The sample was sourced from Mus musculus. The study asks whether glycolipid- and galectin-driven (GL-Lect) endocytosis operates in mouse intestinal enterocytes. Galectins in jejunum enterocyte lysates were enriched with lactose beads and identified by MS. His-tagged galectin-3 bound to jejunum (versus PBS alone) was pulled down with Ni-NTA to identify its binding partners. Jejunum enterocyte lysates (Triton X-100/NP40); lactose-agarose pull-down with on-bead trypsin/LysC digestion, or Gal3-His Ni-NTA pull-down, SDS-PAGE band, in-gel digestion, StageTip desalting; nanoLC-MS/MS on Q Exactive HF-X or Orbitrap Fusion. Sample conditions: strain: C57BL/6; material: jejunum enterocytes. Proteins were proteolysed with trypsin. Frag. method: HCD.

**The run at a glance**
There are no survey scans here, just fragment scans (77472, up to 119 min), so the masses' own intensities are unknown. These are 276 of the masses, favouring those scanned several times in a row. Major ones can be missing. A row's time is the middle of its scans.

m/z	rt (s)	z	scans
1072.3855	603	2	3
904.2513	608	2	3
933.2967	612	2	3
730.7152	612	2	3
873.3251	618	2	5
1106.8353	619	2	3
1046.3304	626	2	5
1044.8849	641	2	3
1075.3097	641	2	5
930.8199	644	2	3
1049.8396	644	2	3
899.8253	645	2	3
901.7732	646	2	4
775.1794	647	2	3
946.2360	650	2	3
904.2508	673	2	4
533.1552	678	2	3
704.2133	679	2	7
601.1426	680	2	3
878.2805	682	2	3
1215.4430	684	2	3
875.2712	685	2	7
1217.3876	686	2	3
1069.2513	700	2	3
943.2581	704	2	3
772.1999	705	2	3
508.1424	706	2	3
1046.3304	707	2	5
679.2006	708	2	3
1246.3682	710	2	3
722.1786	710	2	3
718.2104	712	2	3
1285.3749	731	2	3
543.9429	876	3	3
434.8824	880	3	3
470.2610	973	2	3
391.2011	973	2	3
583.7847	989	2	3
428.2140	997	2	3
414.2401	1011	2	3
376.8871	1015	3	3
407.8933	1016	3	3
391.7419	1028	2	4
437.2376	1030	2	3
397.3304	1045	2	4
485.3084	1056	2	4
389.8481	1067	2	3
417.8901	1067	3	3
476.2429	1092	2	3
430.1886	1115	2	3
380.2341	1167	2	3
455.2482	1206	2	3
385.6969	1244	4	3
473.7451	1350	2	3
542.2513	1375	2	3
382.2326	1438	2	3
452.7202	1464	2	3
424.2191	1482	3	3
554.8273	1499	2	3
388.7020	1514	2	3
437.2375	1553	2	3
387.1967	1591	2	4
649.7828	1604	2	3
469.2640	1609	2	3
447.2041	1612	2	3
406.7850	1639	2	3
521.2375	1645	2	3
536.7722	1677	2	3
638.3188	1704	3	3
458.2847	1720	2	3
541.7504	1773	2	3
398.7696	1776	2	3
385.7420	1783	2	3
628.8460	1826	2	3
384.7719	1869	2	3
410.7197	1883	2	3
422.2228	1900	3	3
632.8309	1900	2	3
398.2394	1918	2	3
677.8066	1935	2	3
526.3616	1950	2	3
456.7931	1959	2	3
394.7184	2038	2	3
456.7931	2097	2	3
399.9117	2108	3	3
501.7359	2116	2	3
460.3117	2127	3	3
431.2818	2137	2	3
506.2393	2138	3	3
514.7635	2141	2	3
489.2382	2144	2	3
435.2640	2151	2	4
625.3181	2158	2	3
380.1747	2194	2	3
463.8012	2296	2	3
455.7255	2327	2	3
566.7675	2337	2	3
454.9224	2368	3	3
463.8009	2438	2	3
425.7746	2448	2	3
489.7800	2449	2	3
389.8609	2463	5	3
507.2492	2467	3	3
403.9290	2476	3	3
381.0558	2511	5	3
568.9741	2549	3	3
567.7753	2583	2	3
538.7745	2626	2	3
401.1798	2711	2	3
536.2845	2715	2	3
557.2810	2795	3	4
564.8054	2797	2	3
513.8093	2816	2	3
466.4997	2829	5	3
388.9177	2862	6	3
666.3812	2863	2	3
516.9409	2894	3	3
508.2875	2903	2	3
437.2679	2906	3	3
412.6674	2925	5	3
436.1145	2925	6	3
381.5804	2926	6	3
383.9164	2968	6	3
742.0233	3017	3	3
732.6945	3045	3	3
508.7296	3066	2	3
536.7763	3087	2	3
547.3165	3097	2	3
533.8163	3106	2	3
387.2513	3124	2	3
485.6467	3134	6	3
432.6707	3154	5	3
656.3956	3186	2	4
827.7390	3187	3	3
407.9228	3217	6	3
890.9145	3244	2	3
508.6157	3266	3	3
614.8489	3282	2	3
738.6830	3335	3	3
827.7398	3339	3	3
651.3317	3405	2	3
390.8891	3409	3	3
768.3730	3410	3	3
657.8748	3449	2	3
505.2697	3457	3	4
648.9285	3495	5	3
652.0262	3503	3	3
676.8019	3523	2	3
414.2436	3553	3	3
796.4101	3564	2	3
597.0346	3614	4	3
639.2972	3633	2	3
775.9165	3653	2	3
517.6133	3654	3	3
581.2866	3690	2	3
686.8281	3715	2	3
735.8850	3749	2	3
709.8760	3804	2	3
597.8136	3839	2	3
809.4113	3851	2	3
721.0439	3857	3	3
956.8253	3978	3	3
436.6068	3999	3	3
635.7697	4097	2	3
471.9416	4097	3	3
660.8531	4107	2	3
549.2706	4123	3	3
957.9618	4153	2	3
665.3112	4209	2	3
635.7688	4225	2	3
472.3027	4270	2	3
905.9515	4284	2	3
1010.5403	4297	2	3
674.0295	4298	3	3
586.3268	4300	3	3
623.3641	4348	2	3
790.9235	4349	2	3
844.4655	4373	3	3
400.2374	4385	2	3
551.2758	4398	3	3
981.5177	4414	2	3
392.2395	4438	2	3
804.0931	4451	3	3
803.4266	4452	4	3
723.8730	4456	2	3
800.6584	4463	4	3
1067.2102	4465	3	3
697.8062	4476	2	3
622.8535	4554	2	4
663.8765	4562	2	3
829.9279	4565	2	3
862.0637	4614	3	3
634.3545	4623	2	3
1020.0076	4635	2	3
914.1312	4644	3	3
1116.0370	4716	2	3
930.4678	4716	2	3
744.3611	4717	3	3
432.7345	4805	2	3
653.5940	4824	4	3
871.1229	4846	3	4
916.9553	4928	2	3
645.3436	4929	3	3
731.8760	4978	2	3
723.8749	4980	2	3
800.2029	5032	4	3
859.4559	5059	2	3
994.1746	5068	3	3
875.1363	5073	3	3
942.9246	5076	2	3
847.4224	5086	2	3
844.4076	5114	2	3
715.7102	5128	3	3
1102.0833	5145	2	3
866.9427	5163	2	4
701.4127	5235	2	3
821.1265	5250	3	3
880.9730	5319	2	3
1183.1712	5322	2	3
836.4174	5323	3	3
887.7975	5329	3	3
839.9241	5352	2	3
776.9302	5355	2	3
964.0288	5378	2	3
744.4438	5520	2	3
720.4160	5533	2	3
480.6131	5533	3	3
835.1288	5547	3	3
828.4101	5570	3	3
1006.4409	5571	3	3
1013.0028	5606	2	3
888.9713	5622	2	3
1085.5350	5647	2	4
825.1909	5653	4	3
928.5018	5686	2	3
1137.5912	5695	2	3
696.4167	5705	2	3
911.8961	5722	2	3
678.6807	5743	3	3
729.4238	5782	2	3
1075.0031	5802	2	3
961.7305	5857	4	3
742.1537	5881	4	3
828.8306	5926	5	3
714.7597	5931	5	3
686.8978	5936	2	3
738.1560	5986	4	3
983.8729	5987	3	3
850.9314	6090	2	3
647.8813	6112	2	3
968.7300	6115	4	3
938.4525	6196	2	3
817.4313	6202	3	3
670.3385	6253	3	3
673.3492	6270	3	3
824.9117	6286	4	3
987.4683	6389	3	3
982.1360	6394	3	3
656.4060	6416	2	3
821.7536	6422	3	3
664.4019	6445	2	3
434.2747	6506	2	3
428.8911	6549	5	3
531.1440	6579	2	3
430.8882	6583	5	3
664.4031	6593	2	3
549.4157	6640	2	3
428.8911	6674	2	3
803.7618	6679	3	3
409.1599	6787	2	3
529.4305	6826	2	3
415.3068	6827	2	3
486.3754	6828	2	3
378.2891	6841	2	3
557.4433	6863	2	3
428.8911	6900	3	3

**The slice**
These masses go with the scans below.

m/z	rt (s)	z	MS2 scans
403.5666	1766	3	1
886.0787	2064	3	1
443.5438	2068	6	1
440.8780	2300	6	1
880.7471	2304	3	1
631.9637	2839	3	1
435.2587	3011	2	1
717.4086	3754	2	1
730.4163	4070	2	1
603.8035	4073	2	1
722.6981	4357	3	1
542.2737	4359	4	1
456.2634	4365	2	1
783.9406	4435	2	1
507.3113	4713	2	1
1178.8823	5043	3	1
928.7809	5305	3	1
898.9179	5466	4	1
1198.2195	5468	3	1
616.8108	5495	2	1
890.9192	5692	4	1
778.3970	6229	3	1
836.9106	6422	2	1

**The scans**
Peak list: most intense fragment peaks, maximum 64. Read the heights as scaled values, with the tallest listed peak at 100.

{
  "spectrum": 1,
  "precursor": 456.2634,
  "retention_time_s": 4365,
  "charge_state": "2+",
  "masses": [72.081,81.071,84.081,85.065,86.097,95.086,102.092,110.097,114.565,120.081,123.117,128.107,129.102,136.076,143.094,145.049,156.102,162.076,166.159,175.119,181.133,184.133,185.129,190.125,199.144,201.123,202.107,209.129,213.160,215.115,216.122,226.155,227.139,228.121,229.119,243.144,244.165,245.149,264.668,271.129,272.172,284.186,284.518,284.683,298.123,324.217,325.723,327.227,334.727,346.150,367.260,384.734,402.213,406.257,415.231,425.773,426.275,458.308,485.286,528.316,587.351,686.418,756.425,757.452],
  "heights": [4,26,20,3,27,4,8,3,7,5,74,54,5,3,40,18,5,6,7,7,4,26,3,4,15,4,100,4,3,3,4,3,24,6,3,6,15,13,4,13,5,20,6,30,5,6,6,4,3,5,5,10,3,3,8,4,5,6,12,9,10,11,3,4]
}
Assigned peaks: 84.081 [Imm-K-NH3], 86.097 [Imm-L/I], 128.107 [a1], 129.102 [y1-H2O], 156.102 [b1], 226.155 [y2-H2O], 227.139 [y2-NH3], 244.165 [y2], 271.129 [b2], 415.231 [y4], 528.316 [y5], 756.425 [y7]
Potential peptides:
1) (+42.01)-LDLLGNPK, 0.75

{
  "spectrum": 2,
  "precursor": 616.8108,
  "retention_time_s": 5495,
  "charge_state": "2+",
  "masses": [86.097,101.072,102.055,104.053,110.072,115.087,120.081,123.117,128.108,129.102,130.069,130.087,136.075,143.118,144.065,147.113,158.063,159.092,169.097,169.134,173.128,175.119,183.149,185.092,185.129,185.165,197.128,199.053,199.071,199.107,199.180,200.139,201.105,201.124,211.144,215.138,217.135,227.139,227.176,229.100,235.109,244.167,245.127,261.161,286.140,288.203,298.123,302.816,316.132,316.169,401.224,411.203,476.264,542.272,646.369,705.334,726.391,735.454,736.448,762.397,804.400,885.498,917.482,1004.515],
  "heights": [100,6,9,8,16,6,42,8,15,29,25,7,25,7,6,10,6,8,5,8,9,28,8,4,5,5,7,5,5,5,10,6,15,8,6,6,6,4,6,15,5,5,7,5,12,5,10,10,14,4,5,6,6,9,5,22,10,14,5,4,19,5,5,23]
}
Assigned peaks: 86.097 [Imm-L/I], 104.053 [Imm-M], 120.081 [Imm-F], 130.069 [a1], 136.075 [Imm-Y], 158.063 [b1], 173.128 [internal SL-CO], 175.119 [y1], 201.105 [a2], 201.124 [internal SL], 229.100 [b2], 298.123 [b3-H2O], 316.132 [b3], 411.203 [b4-H2O], 542.272 [y4], 705.334 [y5], 804.400 [y6], 917.482 [y7], 1004.515 [y8]
Potential peptides:
1) (+26.02)-MASLVYYGFR, 0.85

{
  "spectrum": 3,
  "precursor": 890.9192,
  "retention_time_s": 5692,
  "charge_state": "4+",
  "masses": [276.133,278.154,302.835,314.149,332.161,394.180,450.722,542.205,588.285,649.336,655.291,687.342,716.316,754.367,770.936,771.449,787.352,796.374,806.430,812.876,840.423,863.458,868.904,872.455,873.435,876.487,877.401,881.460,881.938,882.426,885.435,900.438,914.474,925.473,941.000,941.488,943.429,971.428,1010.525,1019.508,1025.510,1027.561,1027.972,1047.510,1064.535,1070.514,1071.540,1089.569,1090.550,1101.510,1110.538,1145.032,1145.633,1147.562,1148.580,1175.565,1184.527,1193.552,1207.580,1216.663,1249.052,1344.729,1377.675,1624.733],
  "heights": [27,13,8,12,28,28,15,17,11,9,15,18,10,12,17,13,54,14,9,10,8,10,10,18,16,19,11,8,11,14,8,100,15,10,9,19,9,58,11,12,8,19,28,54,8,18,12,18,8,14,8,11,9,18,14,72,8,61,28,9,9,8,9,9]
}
Assigned peaks: 276.133 [internal FQ], 278.154 [y2], 314.149 [internal PSF-H2O], 332.161 [internal PSF], 394.180 [b6++], 450.722 [b7++], 588.285 [b9++], 716.316 [b5], 787.352 [b6], 812.876 [y14++], 840.423 [y7], 877.401 [y15++], 882.426 [b7-H2O], 900.438 [b7], 941.488 [y8], 971.428 [y17++], 1019.508 [a8], 1027.972 [y18++], 1047.510 [b8], 1070.514 [y9], 1101.510 [y19++], 1145.032 [y20++], 1175.565 [b9], 1184.527 [y21-H2O++], 1193.552 [y21++], 1207.580 [y10], 1249.052 [y22-NH3++], 1377.675 [y12], 1624.733 [y14]
Potential peptides:
1) (+26.02)-FRC(+57.02)PEALFQPSFLGMESC(+57.02)GIHETTFNSIMK, 0.75

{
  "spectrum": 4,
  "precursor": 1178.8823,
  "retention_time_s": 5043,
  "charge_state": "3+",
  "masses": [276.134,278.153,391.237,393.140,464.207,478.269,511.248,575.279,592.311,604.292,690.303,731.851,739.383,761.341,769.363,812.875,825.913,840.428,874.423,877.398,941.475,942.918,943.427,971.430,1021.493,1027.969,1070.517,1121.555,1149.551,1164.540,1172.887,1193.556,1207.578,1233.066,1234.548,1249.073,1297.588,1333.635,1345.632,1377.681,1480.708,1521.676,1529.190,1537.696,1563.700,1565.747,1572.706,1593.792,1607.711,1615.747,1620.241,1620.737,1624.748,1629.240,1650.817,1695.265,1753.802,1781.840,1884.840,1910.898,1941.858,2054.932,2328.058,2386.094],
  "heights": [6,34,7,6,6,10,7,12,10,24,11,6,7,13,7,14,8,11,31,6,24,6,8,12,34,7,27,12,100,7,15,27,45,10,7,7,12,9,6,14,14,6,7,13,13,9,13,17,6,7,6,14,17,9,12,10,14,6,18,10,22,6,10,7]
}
Assigned peaks: 276.134 [internal FQ], 278.153 [y2], 391.237 [y3], 464.207 [b3], 478.269 [y4], 511.248 [b8++], 575.279 [b9++], 592.311 [y5], 604.292 [y10++], 690.303 [b5], 731.851 [b12-H2O++], 739.383 [y6], 761.341 [b6], 769.363 [y13++], 812.875 [y14++], 825.913 [b14++], 840.428 [y7], 874.423 [b7], 877.398 [y15++], 941.475 [y8], 942.918 [y16++], 943.427 [y16++ isotope], 971.430 [y17++], 1021.493 [b8], 1027.969 [y18++], 1070.517 [y9], 1121.555 [a9], 1149.551 [b9], 1164.540 [b20++], 1172.887 [precursor-H2O+++], 1193.556 [y21++], 1207.578 [y10], 1233.066 [b21++], 1249.073 [y22-NH3++], 1297.588 [b22++], 1333.635 [b11], 1377.681 [y12], 1480.708 [b12], 1529.190 [b26++], 1563.700 [b27-H2O++], 1572.706 [b27++], 1593.792 [b13], 1607.711 [y14-NH3], 1620.241 [b28-H2O++], 1620.737 [b28-NH3++], 1624.748 [y14], 1629.240 [b28++], 1650.817 [b14], 1753.802 [y15], 1781.840 [b15], 1884.840 [y16], 1910.898 [b16], 1941.858 [y17], 2054.932 [y18], 2328.058 [b20], 2386.094 [y21]
Potential peptides:
1) FRC(+57.02)PEALFQPSFLGMESC(+57.02)GIHETTFNSIMK, 0.99

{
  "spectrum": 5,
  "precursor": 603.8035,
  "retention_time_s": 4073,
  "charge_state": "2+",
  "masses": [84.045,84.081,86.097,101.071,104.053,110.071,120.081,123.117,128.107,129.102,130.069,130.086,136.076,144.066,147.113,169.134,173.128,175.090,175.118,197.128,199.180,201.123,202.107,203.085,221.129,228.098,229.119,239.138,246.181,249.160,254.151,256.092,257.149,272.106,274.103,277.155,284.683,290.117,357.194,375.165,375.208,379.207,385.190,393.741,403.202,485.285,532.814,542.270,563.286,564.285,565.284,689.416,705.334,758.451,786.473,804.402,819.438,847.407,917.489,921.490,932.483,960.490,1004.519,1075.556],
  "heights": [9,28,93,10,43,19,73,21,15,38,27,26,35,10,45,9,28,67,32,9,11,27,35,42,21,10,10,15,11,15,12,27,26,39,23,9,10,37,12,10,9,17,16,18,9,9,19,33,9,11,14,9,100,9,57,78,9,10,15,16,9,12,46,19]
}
Against scan 2, this peptide measures about 26.01 Da lighter. Recurring here: scan 2's y1, y4, y5, y6, y7 and y8. Moved by the same mass: that scan's b2 to 203.085, b3 to 290.117.
Assigned peaks: 86.097 [Imm-L/I], 104.053 [Imm-M], 120.081 [Imm-F], 136.076 [Imm-Y], 173.128 [internal SL-CO], 175.090 [a2], 175.118 [y1], 201.123 [internal SL], 203.085 [b2], 272.106 [b3-H2O], 290.117 [b3], 375.208 [a4], 379.207 [y3], 385.190 [b4-H2O], 403.202 [b4], 542.270 [y4], 705.334 [y5], 804.402 [y6], 917.489 [y7], 1004.519 [y8], 1075.556 [y9]
Potential peptides:
1) MASLVYYGFR, 0.99

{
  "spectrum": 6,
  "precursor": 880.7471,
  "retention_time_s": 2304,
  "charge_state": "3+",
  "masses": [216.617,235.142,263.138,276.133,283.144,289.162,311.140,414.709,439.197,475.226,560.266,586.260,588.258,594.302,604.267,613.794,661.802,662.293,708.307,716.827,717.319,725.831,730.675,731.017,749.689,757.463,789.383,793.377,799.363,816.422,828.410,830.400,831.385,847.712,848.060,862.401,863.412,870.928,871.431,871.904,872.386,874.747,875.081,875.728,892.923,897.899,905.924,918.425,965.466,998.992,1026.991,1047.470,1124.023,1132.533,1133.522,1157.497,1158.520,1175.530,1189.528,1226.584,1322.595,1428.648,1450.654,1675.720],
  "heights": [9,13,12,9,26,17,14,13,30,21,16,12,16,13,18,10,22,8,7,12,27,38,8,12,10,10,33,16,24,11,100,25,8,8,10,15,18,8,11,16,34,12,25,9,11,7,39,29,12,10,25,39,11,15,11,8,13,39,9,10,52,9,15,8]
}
Assigned peaks: 235.142 [a2], 263.138 [b2], 414.709 [y7++], 560.266 [a5], 588.258 [b5], 594.302 [y5], 613.794 [y10++], 749.689 [y20+++], 828.410 [y7], 830.400 [b8], 874.747 [precursor-H2O+++], 875.081 [precursor-NH3+++], 905.924 [y15++], 965.466 [y8], 1026.991 [y18++], 1124.023 [y20++], 1226.584 [y10], 1428.648 [y12]
Potential peptides:
1) VYMGHGGKPWVSDFNHPHYQAGR, 0.90
Further peaks fit a co-eluting peptide: YFQFQEEGKEGENR, charge 2, m/z 880.90; its peaks: 289.162 [y2], 311.140 [b2], 439.197 [b3], 475.226 [y4], 604.267 [y5], 789.383 [y7], 918.425 [y8], 1047.470 [y9], 1175.530 [y10], 1322.595 [y11], 1450.654 [y12]

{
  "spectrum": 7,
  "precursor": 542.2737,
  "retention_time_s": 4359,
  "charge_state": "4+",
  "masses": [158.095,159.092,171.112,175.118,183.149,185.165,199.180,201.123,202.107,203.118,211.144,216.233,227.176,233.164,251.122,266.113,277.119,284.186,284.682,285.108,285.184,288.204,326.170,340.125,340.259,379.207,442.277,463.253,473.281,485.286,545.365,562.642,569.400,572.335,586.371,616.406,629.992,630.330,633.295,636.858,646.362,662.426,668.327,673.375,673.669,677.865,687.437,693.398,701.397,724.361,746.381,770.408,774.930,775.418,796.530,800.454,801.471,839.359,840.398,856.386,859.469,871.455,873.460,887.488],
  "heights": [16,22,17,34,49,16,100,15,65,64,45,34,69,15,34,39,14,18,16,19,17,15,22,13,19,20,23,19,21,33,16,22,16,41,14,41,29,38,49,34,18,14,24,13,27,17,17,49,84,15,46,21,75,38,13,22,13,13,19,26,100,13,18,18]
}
Assigned peaks: 158.095 [y1-NH3], 175.118 [y1], 251.122 [a2], 340.125 [internal SDH], 379.207 [y3], 562.642 [y14+++], 572.335 [y10++], 629.992 [y16+++], 630.330 [y16+++ isotope], 636.858 [y11++], 646.362 [y6], 673.669 [y17+++], 693.398 [y12++], 774.930 [y13++], 775.418 [y7]
Potential peptides:
1) FMSDHYLEVLREPAVFGR, 0.99

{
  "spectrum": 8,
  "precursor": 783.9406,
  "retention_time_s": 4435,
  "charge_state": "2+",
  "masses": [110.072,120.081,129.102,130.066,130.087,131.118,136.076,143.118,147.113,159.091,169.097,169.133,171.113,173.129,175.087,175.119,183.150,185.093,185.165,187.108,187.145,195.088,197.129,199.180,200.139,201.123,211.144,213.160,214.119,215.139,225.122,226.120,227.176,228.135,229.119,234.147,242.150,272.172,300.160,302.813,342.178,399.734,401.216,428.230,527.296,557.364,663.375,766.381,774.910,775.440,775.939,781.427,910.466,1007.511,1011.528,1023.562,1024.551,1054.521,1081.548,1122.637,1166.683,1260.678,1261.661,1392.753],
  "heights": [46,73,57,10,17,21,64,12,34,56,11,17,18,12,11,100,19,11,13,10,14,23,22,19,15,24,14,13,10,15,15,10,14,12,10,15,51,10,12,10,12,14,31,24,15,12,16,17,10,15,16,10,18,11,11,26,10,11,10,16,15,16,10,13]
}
Assigned peaks: 159.091 [Imm-W], 175.119 [y1], 242.150 [b3], 399.734 [y6++], 401.216 [y3], 428.230 [b4], 527.296 [b5], 663.375 [y10++], 775.440 [precursor-NH3++], 775.939 [precursor-NH3++ isotope], 781.427 [y6-NH3], 910.466 [y7-NH3], 1023.562 [y8-NH3], 1122.637 [y9-NH3], 1166.683 [b10], 1392.753 [b12]
Potential peptides:
1) GALWVLEQLRPER, 0.99

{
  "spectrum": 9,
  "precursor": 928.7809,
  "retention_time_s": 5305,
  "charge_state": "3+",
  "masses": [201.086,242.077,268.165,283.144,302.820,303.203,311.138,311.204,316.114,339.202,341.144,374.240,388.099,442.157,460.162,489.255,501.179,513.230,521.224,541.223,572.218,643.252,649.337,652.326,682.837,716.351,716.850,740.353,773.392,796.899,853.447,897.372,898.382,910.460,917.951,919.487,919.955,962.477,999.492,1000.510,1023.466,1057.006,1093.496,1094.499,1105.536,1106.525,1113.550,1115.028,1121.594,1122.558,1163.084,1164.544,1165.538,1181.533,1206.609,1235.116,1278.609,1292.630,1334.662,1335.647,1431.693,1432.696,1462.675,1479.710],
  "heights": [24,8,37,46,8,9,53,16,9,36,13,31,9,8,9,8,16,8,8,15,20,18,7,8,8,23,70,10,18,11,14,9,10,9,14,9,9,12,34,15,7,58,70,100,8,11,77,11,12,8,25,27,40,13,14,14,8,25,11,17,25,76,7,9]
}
Assigned peaks: 201.086 [b2], 303.203 [y3], 316.114 [b3], 374.240 [y4], 442.157 [b5-H2O], 460.162 [b5], 521.224 [internal IDYE], 541.223 [b6-H2O], 652.326 [y6], 682.837 [y12++], 740.353 [y13++], 796.899 [y14++], 853.447 [y15++], 917.951 [y16++], 999.492 [y17++], 1057.006 [y18++], 1113.550 [y19++], 1121.594 [y10], 1163.084 [y20++], 1206.609 [y21++], 1235.116 [y22++], 1292.630 [y23++], 1462.675 [y13-NH3], 1479.710 [y13]
Potential peptides:
1) AEDGSVIDYELIDQDARELYDAGVK, 0.99

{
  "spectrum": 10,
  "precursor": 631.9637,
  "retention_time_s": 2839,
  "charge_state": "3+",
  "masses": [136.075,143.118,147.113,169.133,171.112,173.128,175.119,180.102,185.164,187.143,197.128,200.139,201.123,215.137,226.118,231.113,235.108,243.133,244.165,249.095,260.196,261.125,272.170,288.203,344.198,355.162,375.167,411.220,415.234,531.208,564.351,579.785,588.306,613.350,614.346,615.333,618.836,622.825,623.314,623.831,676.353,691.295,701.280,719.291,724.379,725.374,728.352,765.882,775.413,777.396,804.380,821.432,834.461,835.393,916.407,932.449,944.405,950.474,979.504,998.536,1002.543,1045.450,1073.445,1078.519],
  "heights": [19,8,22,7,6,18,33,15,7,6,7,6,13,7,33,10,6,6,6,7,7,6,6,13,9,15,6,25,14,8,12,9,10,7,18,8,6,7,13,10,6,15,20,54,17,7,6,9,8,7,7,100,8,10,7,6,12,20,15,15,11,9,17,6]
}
Assigned peaks: 136.075 [Imm-Y], 175.119 [y1], 226.118 [internal PQ], 288.203 [y2], 355.162 [internal PQE], 411.220 [y6++], 531.208 [b5], 564.351 [y4], 579.785 [y9-NH3++], 588.306 [y9++], 691.295 [a7], 701.280 [b7-H2O], 719.291 [b7], 724.379 [y5], 821.432 [y6], 916.407 [a9], 932.449 [y7-H2O], 944.405 [b9], 950.474 [y7], 1045.450 [a10], 1073.445 [b10], 1078.519 [y8]
Potential peptides:
1) GSRDDTSPQEPC(+57.02)YLLR, 0.99

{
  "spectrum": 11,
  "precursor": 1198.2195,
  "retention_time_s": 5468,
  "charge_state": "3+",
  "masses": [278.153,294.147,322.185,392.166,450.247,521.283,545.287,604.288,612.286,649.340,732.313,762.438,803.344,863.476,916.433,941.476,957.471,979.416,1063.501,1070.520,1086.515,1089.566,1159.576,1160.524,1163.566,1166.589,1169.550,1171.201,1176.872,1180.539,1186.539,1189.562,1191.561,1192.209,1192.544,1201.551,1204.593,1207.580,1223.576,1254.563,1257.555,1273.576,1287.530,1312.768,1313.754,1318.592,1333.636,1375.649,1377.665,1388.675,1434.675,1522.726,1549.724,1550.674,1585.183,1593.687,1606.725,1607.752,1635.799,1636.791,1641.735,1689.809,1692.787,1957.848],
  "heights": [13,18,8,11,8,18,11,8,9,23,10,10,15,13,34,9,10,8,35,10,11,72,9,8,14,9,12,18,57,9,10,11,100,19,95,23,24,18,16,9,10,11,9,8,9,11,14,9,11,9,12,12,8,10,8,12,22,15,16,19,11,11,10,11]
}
Assigned peaks: 278.153 [y2], 604.288 [y10++], 732.313 [b5], 803.344 [b6], 916.433 [b7], 941.476 [y8], 979.416 [y17++], 1063.501 [b8], 1070.520 [y9], 1163.566 [a9], 1169.550 [y21-CH4SO++], 1189.562 [y10-H2O], 1191.561 [b9], 1192.209 [precursor-H2O+++], 1192.544 [precursor-NH3+++], 1201.551 [y21++], 1207.580 [y10], 1375.649 [b11], 1377.665 [y12], 1522.726 [b12], 1606.725 [y14-H2O], 1635.799 [b13], 1636.791 [b13 isotope], 1957.848 [y17]
Potential peptides:
1) (+42.01)-FRC(+57.02)PEALFQPSFLGM(+15.99)ESC(+57.02)GIHETTFNSIMK, 0.25
2) (+42.01)-FRC(+57.02)PEALFQPSFLGMESC(+57.02)GIHETTFNSIM(+15.99)K, 0.05
The peaks do not settle the modification site.

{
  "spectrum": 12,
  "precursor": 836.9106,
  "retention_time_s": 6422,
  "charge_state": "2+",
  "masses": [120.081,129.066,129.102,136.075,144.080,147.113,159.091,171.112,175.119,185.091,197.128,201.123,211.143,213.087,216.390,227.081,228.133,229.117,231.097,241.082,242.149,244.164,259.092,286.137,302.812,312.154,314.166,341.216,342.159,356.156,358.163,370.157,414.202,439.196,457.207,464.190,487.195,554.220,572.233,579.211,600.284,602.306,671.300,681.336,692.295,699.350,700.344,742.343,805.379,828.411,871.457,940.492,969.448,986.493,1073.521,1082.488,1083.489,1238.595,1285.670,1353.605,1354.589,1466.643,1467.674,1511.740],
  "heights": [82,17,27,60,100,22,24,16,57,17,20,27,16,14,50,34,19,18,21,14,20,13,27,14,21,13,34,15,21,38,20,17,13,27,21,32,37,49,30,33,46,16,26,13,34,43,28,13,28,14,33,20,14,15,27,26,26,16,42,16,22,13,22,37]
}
Assigned peaks: no assignments
Potential peptides: no confident match

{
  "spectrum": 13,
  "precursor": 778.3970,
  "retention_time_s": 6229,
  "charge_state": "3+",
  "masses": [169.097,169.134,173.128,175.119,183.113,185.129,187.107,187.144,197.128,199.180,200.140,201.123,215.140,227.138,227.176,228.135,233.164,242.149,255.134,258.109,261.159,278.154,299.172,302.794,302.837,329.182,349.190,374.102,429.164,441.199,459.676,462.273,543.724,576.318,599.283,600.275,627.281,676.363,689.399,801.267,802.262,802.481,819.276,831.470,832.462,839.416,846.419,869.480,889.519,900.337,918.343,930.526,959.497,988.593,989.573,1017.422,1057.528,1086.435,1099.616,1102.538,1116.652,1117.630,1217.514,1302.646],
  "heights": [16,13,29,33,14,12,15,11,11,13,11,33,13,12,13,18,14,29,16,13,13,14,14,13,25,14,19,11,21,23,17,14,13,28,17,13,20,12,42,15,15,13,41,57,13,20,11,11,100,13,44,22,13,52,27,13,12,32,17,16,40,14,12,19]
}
Assigned peaks: 169.097 [internal VS-H2O], 173.128 [internal SL-CO], 183.113 [internal SL-H2O], 185.129 [internal LA], 187.107 [internal VS], 199.180 [internal LI-CO], 200.140 [internal QV-CO], 201.123 [internal SL], 227.176 [internal LI], 228.135 [internal QV], 242.149 [internal LQ], 278.154 [y2], 299.172 [internal NLA], 329.182 [internal SLQ], 349.190 [y3], 374.102 [b3-NH3], 429.164 [internal PSED], 462.273 [y4], 576.318 [y5], 689.399 [y6], 801.267 [b7-H2O], 802.262 [b7-NH3], 802.481 [y7], 819.276 [b7], 889.519 [y8], 900.337 [b8-H2O], 918.343 [b8], 988.593 [y9], 1017.422 [b9], 1086.435 [b10-H2O], 1099.616 [y10-NH3], 1116.652 [y10], 1217.514 [b11]
Potential peptides:
1) QDM(+15.99)PSEDVVSLQVSLINLAMK, 0.99

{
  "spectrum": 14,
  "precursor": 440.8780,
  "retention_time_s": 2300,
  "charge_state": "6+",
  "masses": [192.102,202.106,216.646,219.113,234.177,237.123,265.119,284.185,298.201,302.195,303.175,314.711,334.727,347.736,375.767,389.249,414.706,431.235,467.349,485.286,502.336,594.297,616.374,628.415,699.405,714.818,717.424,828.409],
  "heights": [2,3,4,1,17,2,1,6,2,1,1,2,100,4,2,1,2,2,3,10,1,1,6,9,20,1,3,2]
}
Same neutral mass as scan 6, at another charge and at about the same time. Recurring here: that scan's y5, y7 and y7++.
Assigned peaks: 303.175 [y3], 414.706 [y7++], 431.235 [y4], 594.297 [y5], 714.818 [y12++], 828.409 [y7]
Potential peptides:
1) VYMGHGGKPWVSDFNHPHYQAGR, 0.60
Further peaks fit a co-eluting peptide: YTNLTLR, charge 2, m/z 440.75; its peaks: 265.119 [b2], 389.249 [y3], 502.336 [y4], 616.374 [y5], 717.424 [y6]

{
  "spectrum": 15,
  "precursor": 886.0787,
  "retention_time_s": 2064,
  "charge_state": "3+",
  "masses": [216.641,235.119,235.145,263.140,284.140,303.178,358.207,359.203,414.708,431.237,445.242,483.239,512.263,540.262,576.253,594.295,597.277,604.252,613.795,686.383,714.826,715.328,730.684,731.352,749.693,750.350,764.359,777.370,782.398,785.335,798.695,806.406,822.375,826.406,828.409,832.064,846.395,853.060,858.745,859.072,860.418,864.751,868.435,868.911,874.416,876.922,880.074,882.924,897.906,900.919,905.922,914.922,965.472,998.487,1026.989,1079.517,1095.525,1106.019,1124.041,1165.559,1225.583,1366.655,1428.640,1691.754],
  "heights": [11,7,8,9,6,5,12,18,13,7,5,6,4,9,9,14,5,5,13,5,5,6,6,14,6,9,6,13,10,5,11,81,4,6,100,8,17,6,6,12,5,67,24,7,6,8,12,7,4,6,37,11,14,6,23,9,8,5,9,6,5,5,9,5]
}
Compared with scan 6, this peptide measures about 15.99 Da heavier. The peaks in common include that scan's y7++, y8, y10++, y12, y15++, y18++, y20++ and y20+++. Moved by the same mass: that scan's b5 to 604.252, b8 to 846.395.
Assigned peaks: 235.119 [internal HP], 235.145 [a2], 263.140 [b2], 284.140 [internal PW], 303.178 [y3], 414.708 [y7++], 431.237 [y4], 483.239 [y8++], 540.262 [y9++], 594.295 [y5], 597.277 [b6-CH4SO], 604.252 [b5], 613.795 [y10++], 714.826 [y12++], 715.328 [y12++ isotope], 731.352 [y6], 749.693 [y20+++], 764.359 [y13++], 782.398 [b8-CH4SO], 828.409 [y7], 846.395 [b8], 853.060 [y22+++], 864.751 [precursor-CH4SO+++], 880.074 [precursor-H2O+++], 905.922 [y15++], 914.922 [b16++], 965.472 [y8], 998.487 [y17++], 1026.989 [y18++], 1079.517 [y9], 1095.525 [y19++], 1124.041 [y20++], 1366.655 [b13-CH4SO], 1428.640 [y12], 1691.754 [b15]
Potential peptides:
1) VYM(+15.99)GHGGKPWVSDFNHPHYQAGR, 0.99

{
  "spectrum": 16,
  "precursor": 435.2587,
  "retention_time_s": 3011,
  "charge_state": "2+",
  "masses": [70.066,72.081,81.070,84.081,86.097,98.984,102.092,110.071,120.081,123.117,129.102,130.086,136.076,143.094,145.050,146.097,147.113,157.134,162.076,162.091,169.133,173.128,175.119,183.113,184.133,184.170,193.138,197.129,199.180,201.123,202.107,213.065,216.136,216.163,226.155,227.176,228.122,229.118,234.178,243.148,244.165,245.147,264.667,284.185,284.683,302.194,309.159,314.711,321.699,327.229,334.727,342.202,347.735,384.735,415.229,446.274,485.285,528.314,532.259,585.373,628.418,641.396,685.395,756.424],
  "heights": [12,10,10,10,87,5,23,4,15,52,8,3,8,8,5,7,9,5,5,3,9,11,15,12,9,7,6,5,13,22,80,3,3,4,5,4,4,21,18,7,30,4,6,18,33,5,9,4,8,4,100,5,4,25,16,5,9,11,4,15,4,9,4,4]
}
Assigned peaks: 70.066 [Imm-P], 84.081 [Imm-K-NH3], 86.097 [Imm-L/I], 129.102 [y1-H2O], 130.086 [y1-NH3], 147.113 [y1], 201.123 [a2], 226.155 [y2-H2O], 229.118 [b2], 244.165 [y2], 342.202 [b3], 415.229 [y4], 528.314 [y5], 641.396 [y6], 756.424 [y7]
Potential peptides:
1) LDLLGNPK, 0.99

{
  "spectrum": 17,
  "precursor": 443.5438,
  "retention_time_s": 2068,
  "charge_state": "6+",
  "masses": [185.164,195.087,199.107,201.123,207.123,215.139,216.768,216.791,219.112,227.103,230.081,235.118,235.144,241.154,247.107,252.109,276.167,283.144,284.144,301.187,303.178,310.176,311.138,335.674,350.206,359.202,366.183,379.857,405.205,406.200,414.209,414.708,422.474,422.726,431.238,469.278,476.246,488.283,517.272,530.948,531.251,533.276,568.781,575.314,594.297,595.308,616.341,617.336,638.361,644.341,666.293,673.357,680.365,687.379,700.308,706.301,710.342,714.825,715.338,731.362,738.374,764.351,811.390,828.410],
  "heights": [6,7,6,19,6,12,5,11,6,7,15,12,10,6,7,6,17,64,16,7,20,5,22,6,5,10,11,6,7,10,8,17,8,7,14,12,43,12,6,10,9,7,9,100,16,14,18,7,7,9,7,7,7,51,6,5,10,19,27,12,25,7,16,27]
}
Same neutral mass as scan 15, at another charge and at about the same time. The peaks in common include that scan's y3, y4, y5, y6, y7, y7++, y12++ and y13++.
Assigned peaks: 235.144 [a2], 252.109 [internal GHG], 303.178 [y3], 366.183 [y6++], 406.200 [y7-NH3++], 414.209 [y4-NH3], 414.708 [y7++], 431.238 [y4], 594.297 [y5], 706.301 [y12-NH3++], 714.825 [y12++], 731.362 [y6], 764.351 [y13++], 811.390 [y7-NH3], 828.410 [y7]
Potential peptides:
1) VYM(+15.99)GHGGKPWVSDFNHPHYQAGR, 0.90

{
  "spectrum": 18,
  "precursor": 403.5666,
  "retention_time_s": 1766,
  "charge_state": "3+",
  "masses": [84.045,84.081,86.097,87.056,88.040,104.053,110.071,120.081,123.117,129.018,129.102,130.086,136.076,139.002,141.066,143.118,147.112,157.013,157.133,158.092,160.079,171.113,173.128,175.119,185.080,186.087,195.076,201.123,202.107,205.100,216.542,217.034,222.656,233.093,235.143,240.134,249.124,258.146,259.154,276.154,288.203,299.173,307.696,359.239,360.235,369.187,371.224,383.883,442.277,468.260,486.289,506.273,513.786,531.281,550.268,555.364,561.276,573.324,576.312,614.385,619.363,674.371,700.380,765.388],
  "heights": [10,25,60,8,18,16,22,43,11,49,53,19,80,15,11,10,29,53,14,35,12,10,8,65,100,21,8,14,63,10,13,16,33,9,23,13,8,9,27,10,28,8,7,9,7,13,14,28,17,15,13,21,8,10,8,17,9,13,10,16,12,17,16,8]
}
Assigned peaks: 84.045 [Imm-E-H2O], 86.097 [Imm-L/I], 158.092 [y1-NH3], 175.119 [y1], 222.656 [y3++], 369.187 [b3], 371.224 [y6++], 468.260 [b4], 513.786 [y9++], 765.388 [b7]
Potential peptides:
1) (+26.02)-RGEVPAELRR, 0.75

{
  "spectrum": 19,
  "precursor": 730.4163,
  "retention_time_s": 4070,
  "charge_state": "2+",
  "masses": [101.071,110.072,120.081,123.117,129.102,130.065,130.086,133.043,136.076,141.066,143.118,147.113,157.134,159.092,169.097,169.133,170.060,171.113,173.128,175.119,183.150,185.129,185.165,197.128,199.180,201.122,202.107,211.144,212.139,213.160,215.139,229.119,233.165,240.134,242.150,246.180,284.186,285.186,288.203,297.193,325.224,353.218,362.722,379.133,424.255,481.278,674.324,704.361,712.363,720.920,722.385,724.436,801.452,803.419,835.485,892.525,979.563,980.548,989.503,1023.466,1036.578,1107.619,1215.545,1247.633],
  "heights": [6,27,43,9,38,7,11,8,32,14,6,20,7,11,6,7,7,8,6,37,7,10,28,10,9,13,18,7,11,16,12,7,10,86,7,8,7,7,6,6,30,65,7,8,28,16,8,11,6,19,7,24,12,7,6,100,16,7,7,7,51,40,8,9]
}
Assigned peaks: 141.066 [b2], 157.134 [internal IA-CO], 169.097 [internal PA], 175.119 [y1], 185.129 [internal IA], 185.165 [internal VI-CO], 212.139 [a3], 213.160 [internal VI], 240.134 [b3], 242.150 [internal IAG], 288.203 [y2], 325.224 [a4], 353.218 [b4], 424.255 [b5], 481.278 [b6], 724.436 [y6], 892.525 [y8], 979.563 [y9], 1036.578 [y10], 1107.619 [y11]
Potential peptides:
1) (+26.02)-GGVIAGSPAPPELIR, 0.90

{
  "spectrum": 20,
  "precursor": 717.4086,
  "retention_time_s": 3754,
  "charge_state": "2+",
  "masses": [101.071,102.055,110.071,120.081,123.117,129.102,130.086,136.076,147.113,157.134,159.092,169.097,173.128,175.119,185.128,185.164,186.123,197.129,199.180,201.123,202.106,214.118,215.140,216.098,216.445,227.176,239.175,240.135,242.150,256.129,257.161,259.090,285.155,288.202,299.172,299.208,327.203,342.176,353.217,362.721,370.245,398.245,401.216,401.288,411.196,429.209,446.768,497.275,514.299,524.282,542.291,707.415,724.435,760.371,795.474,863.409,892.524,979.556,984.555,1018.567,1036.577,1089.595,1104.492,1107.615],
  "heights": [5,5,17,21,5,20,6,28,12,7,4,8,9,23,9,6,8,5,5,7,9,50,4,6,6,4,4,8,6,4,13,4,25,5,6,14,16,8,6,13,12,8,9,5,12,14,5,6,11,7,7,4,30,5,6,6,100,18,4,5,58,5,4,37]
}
Against scan 19, the neutral mass is about 26.02 Da lighter. The peaks in common include scan 19's y1, y2, y6, y8, y9, y10 and y11. Moved by the same mass: scan 19's b3 to 214.118, b4 to 327.203.
Assigned peaks: 102.055 [Imm-E], 157.134 [internal IA-CO], 169.097 [internal PA], 175.119 [y1], 185.128 [internal IA], 186.123 [a3], 199.180 [internal LI-CO], 214.118 [b3], 216.098 [internal AGS], 227.176 [internal LI], 242.150 [internal IAG], 256.129 [internal SPA], 288.202 [y2], 299.208 [a4], 327.203 [b4], 401.288 [y3], 446.768 [y8++], 514.299 [a7], 524.282 [b7-H2O], 542.291 [b7], 707.415 [y6-NH3], 724.435 [y6], 795.474 [y7], 892.524 [y8], 979.556 [y9], 1018.567 [y10-H2O], 1036.577 [y10], 1089.595 [y11-H2O], 1107.615 [y11]
Potential peptides:
1) GGVIAGSPAPPELIR, 0.99

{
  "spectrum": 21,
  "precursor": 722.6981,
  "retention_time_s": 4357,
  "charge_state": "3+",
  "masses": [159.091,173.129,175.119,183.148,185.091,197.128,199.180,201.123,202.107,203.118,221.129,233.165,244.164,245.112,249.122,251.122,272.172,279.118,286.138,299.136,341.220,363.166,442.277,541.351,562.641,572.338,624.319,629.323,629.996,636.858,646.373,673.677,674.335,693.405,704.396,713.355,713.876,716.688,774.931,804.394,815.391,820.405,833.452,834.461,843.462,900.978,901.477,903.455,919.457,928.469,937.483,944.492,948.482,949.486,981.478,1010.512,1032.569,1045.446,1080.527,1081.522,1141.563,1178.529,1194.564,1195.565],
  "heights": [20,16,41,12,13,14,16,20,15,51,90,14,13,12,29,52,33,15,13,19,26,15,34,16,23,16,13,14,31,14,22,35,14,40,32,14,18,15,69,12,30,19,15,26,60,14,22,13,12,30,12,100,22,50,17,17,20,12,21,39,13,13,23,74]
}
Same neutral mass as scan 7, at another charge and at about the same time. Shared peaks include that scan's y1, y6, y10++, y11++, y12++, y13++, y16+++ and y17+++.
Assigned peaks: 175.119 [y1], 251.122 [a2], 279.118 [b2], 572.338 [y10++], 629.996 [y16+++], 636.858 [y11++], 646.373 [y6], 673.677 [y17+++], 693.405 [y12++], 774.931 [y13++], 834.461 [y14-H2O++], 843.462 [y14++], 900.978 [y15++], 901.477 [y15++ isotope], 944.492 [y16++]
Potential peptides:
1) FMSDHYLEVLREPAVFGR, 0.99
Further peaks fit a co-eluting peptide: TFNMDEYVGLPR, charge 2, m/z 721.34; its peaks: 249.122 [b2], 272.172 [y2], 363.166 [b3], 442.277 [y4], 541.351 [y5], 833.452 [y7], 948.482 [y8]

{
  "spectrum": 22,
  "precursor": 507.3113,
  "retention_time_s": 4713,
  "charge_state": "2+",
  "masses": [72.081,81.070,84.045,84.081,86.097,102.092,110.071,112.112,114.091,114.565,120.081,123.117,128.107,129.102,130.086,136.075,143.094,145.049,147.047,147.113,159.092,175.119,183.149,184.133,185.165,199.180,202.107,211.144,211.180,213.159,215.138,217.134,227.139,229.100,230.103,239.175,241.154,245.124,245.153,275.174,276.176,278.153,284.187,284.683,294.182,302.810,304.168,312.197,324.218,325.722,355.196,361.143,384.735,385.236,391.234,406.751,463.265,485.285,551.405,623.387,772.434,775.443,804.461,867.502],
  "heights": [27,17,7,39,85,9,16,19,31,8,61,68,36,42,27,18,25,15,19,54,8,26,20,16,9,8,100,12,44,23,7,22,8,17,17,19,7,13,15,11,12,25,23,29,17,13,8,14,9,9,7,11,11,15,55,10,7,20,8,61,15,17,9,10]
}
Assigned peaks: 72.081 [Imm-V], 84.081 [Imm-K-NH3], 86.097 [Imm-L/I], 120.081 [Imm-F], 129.102 [y1-H2O], 130.086 [y1-NH3], 147.113 [y1], 211.180 [a2], 239.175 [b2], 294.182 [y2], 312.197 [b5++], 391.234 [y3], 623.387 [b5], 775.443 [y6], 867.502 [b7]
Potential peptides:
1) (+26.02)-VLIRDPFK, 0.85

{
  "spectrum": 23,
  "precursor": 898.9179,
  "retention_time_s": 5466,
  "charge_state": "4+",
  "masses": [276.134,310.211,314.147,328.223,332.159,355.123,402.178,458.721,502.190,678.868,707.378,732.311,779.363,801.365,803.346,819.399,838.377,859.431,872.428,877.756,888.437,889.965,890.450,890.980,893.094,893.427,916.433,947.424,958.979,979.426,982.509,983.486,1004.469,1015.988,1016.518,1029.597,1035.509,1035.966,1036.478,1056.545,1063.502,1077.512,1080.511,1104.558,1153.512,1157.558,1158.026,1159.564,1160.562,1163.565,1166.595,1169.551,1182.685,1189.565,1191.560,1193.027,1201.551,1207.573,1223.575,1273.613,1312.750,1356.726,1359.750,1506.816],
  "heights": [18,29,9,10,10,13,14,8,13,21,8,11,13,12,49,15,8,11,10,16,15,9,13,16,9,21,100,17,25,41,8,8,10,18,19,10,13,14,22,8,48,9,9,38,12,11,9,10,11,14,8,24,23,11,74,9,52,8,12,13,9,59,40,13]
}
Assigned peaks: 314.147 [internal PSF-H2O], 332.159 [internal PSF], 402.178 [b6++], 458.721 [b7++], 732.311 [b5], 801.365 [y21+++], 803.346 [b6], 888.437 [a7], 916.433 [b7], 947.424 [y17-CH4SO++], 979.426 [y17++], 1035.509 [a8], 1035.966 [y18++], 1063.502 [b8], 1163.565 [a9], 1169.551 [y21-CH4SO++], 1189.565 [y10-H2O], 1191.560 [b9], 1193.027 [y21-NH3++], 1201.551 [y21++], 1207.573 [y10]
Potential peptides:
1) (+42.01)-FRC(+57.02)PEALFQPSFLGM(+15.99)ESC(+57.02)GIHETTFNSIMK, 0.25
2) (+42.01)-FRC(+57.02)PEALFQPSFLGMESC(+57.02)GIHETTFNSIM(+15.99)K, 0.10
The peaks do not settle the modification site.

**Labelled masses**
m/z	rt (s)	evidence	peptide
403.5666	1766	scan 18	(+26.02)-RGEVPAELRR (uncertain)
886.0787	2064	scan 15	VYM(+15.99)GHGGKPWVSDFNHPHYQAGR
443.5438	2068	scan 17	VYM(+15.99)GHGGKPWVSDFNHPHYQAGR
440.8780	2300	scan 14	VYMGHGGKPWVSDFNHPHYQAGR (uncertain)
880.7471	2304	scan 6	VYMGHGGKPWVSDFNHPHYQAGR
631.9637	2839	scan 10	GSRDDTSPQEPC(+57.02)YLLR
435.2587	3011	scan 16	LDLLGNPK
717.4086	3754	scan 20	GGVIAGSPAPPELIR
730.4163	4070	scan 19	(+26.02)-GGVIAGSPAPPELIR
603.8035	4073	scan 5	MASLVYYGFR
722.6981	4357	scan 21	FMSDHYLEVLREPAVFGR
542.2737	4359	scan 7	FMSDHYLEVLREPAVFGR
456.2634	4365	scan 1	(+42.01)-LDLLGNPK (uncertain)
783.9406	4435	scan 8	GALWVLEQLRPER
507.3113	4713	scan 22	(+26.02)-VLIRDPFK
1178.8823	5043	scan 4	FRC(+57.02)PEALFQPSFLGMESC(+57.02)GIHETTFNSIMK
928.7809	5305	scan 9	AEDGSVIDYELIDQDARELYDAGVK
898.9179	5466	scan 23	(+42.01)-FRC(+57.02)PEALFQPSFLGM(+15.99)ESC(+57.02)GIHETTFNSIMK (only a guess)
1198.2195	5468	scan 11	(+42.01)-FRC(+57.02)PEALFQPSFLGM(+15.99)ESC(+57.02)GIHETTFNSIMK (only a guess)
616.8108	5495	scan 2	(+26.02)-MASLVYYGFR
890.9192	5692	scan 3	(+26.02)-FRC(+57.02)PEALFQPSFLGMESC(+57.02)GIHETTFNSIMK (uncertain)
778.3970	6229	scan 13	QDM(+15.99)PSEDVVSLQVSLINLAMK
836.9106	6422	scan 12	not assigned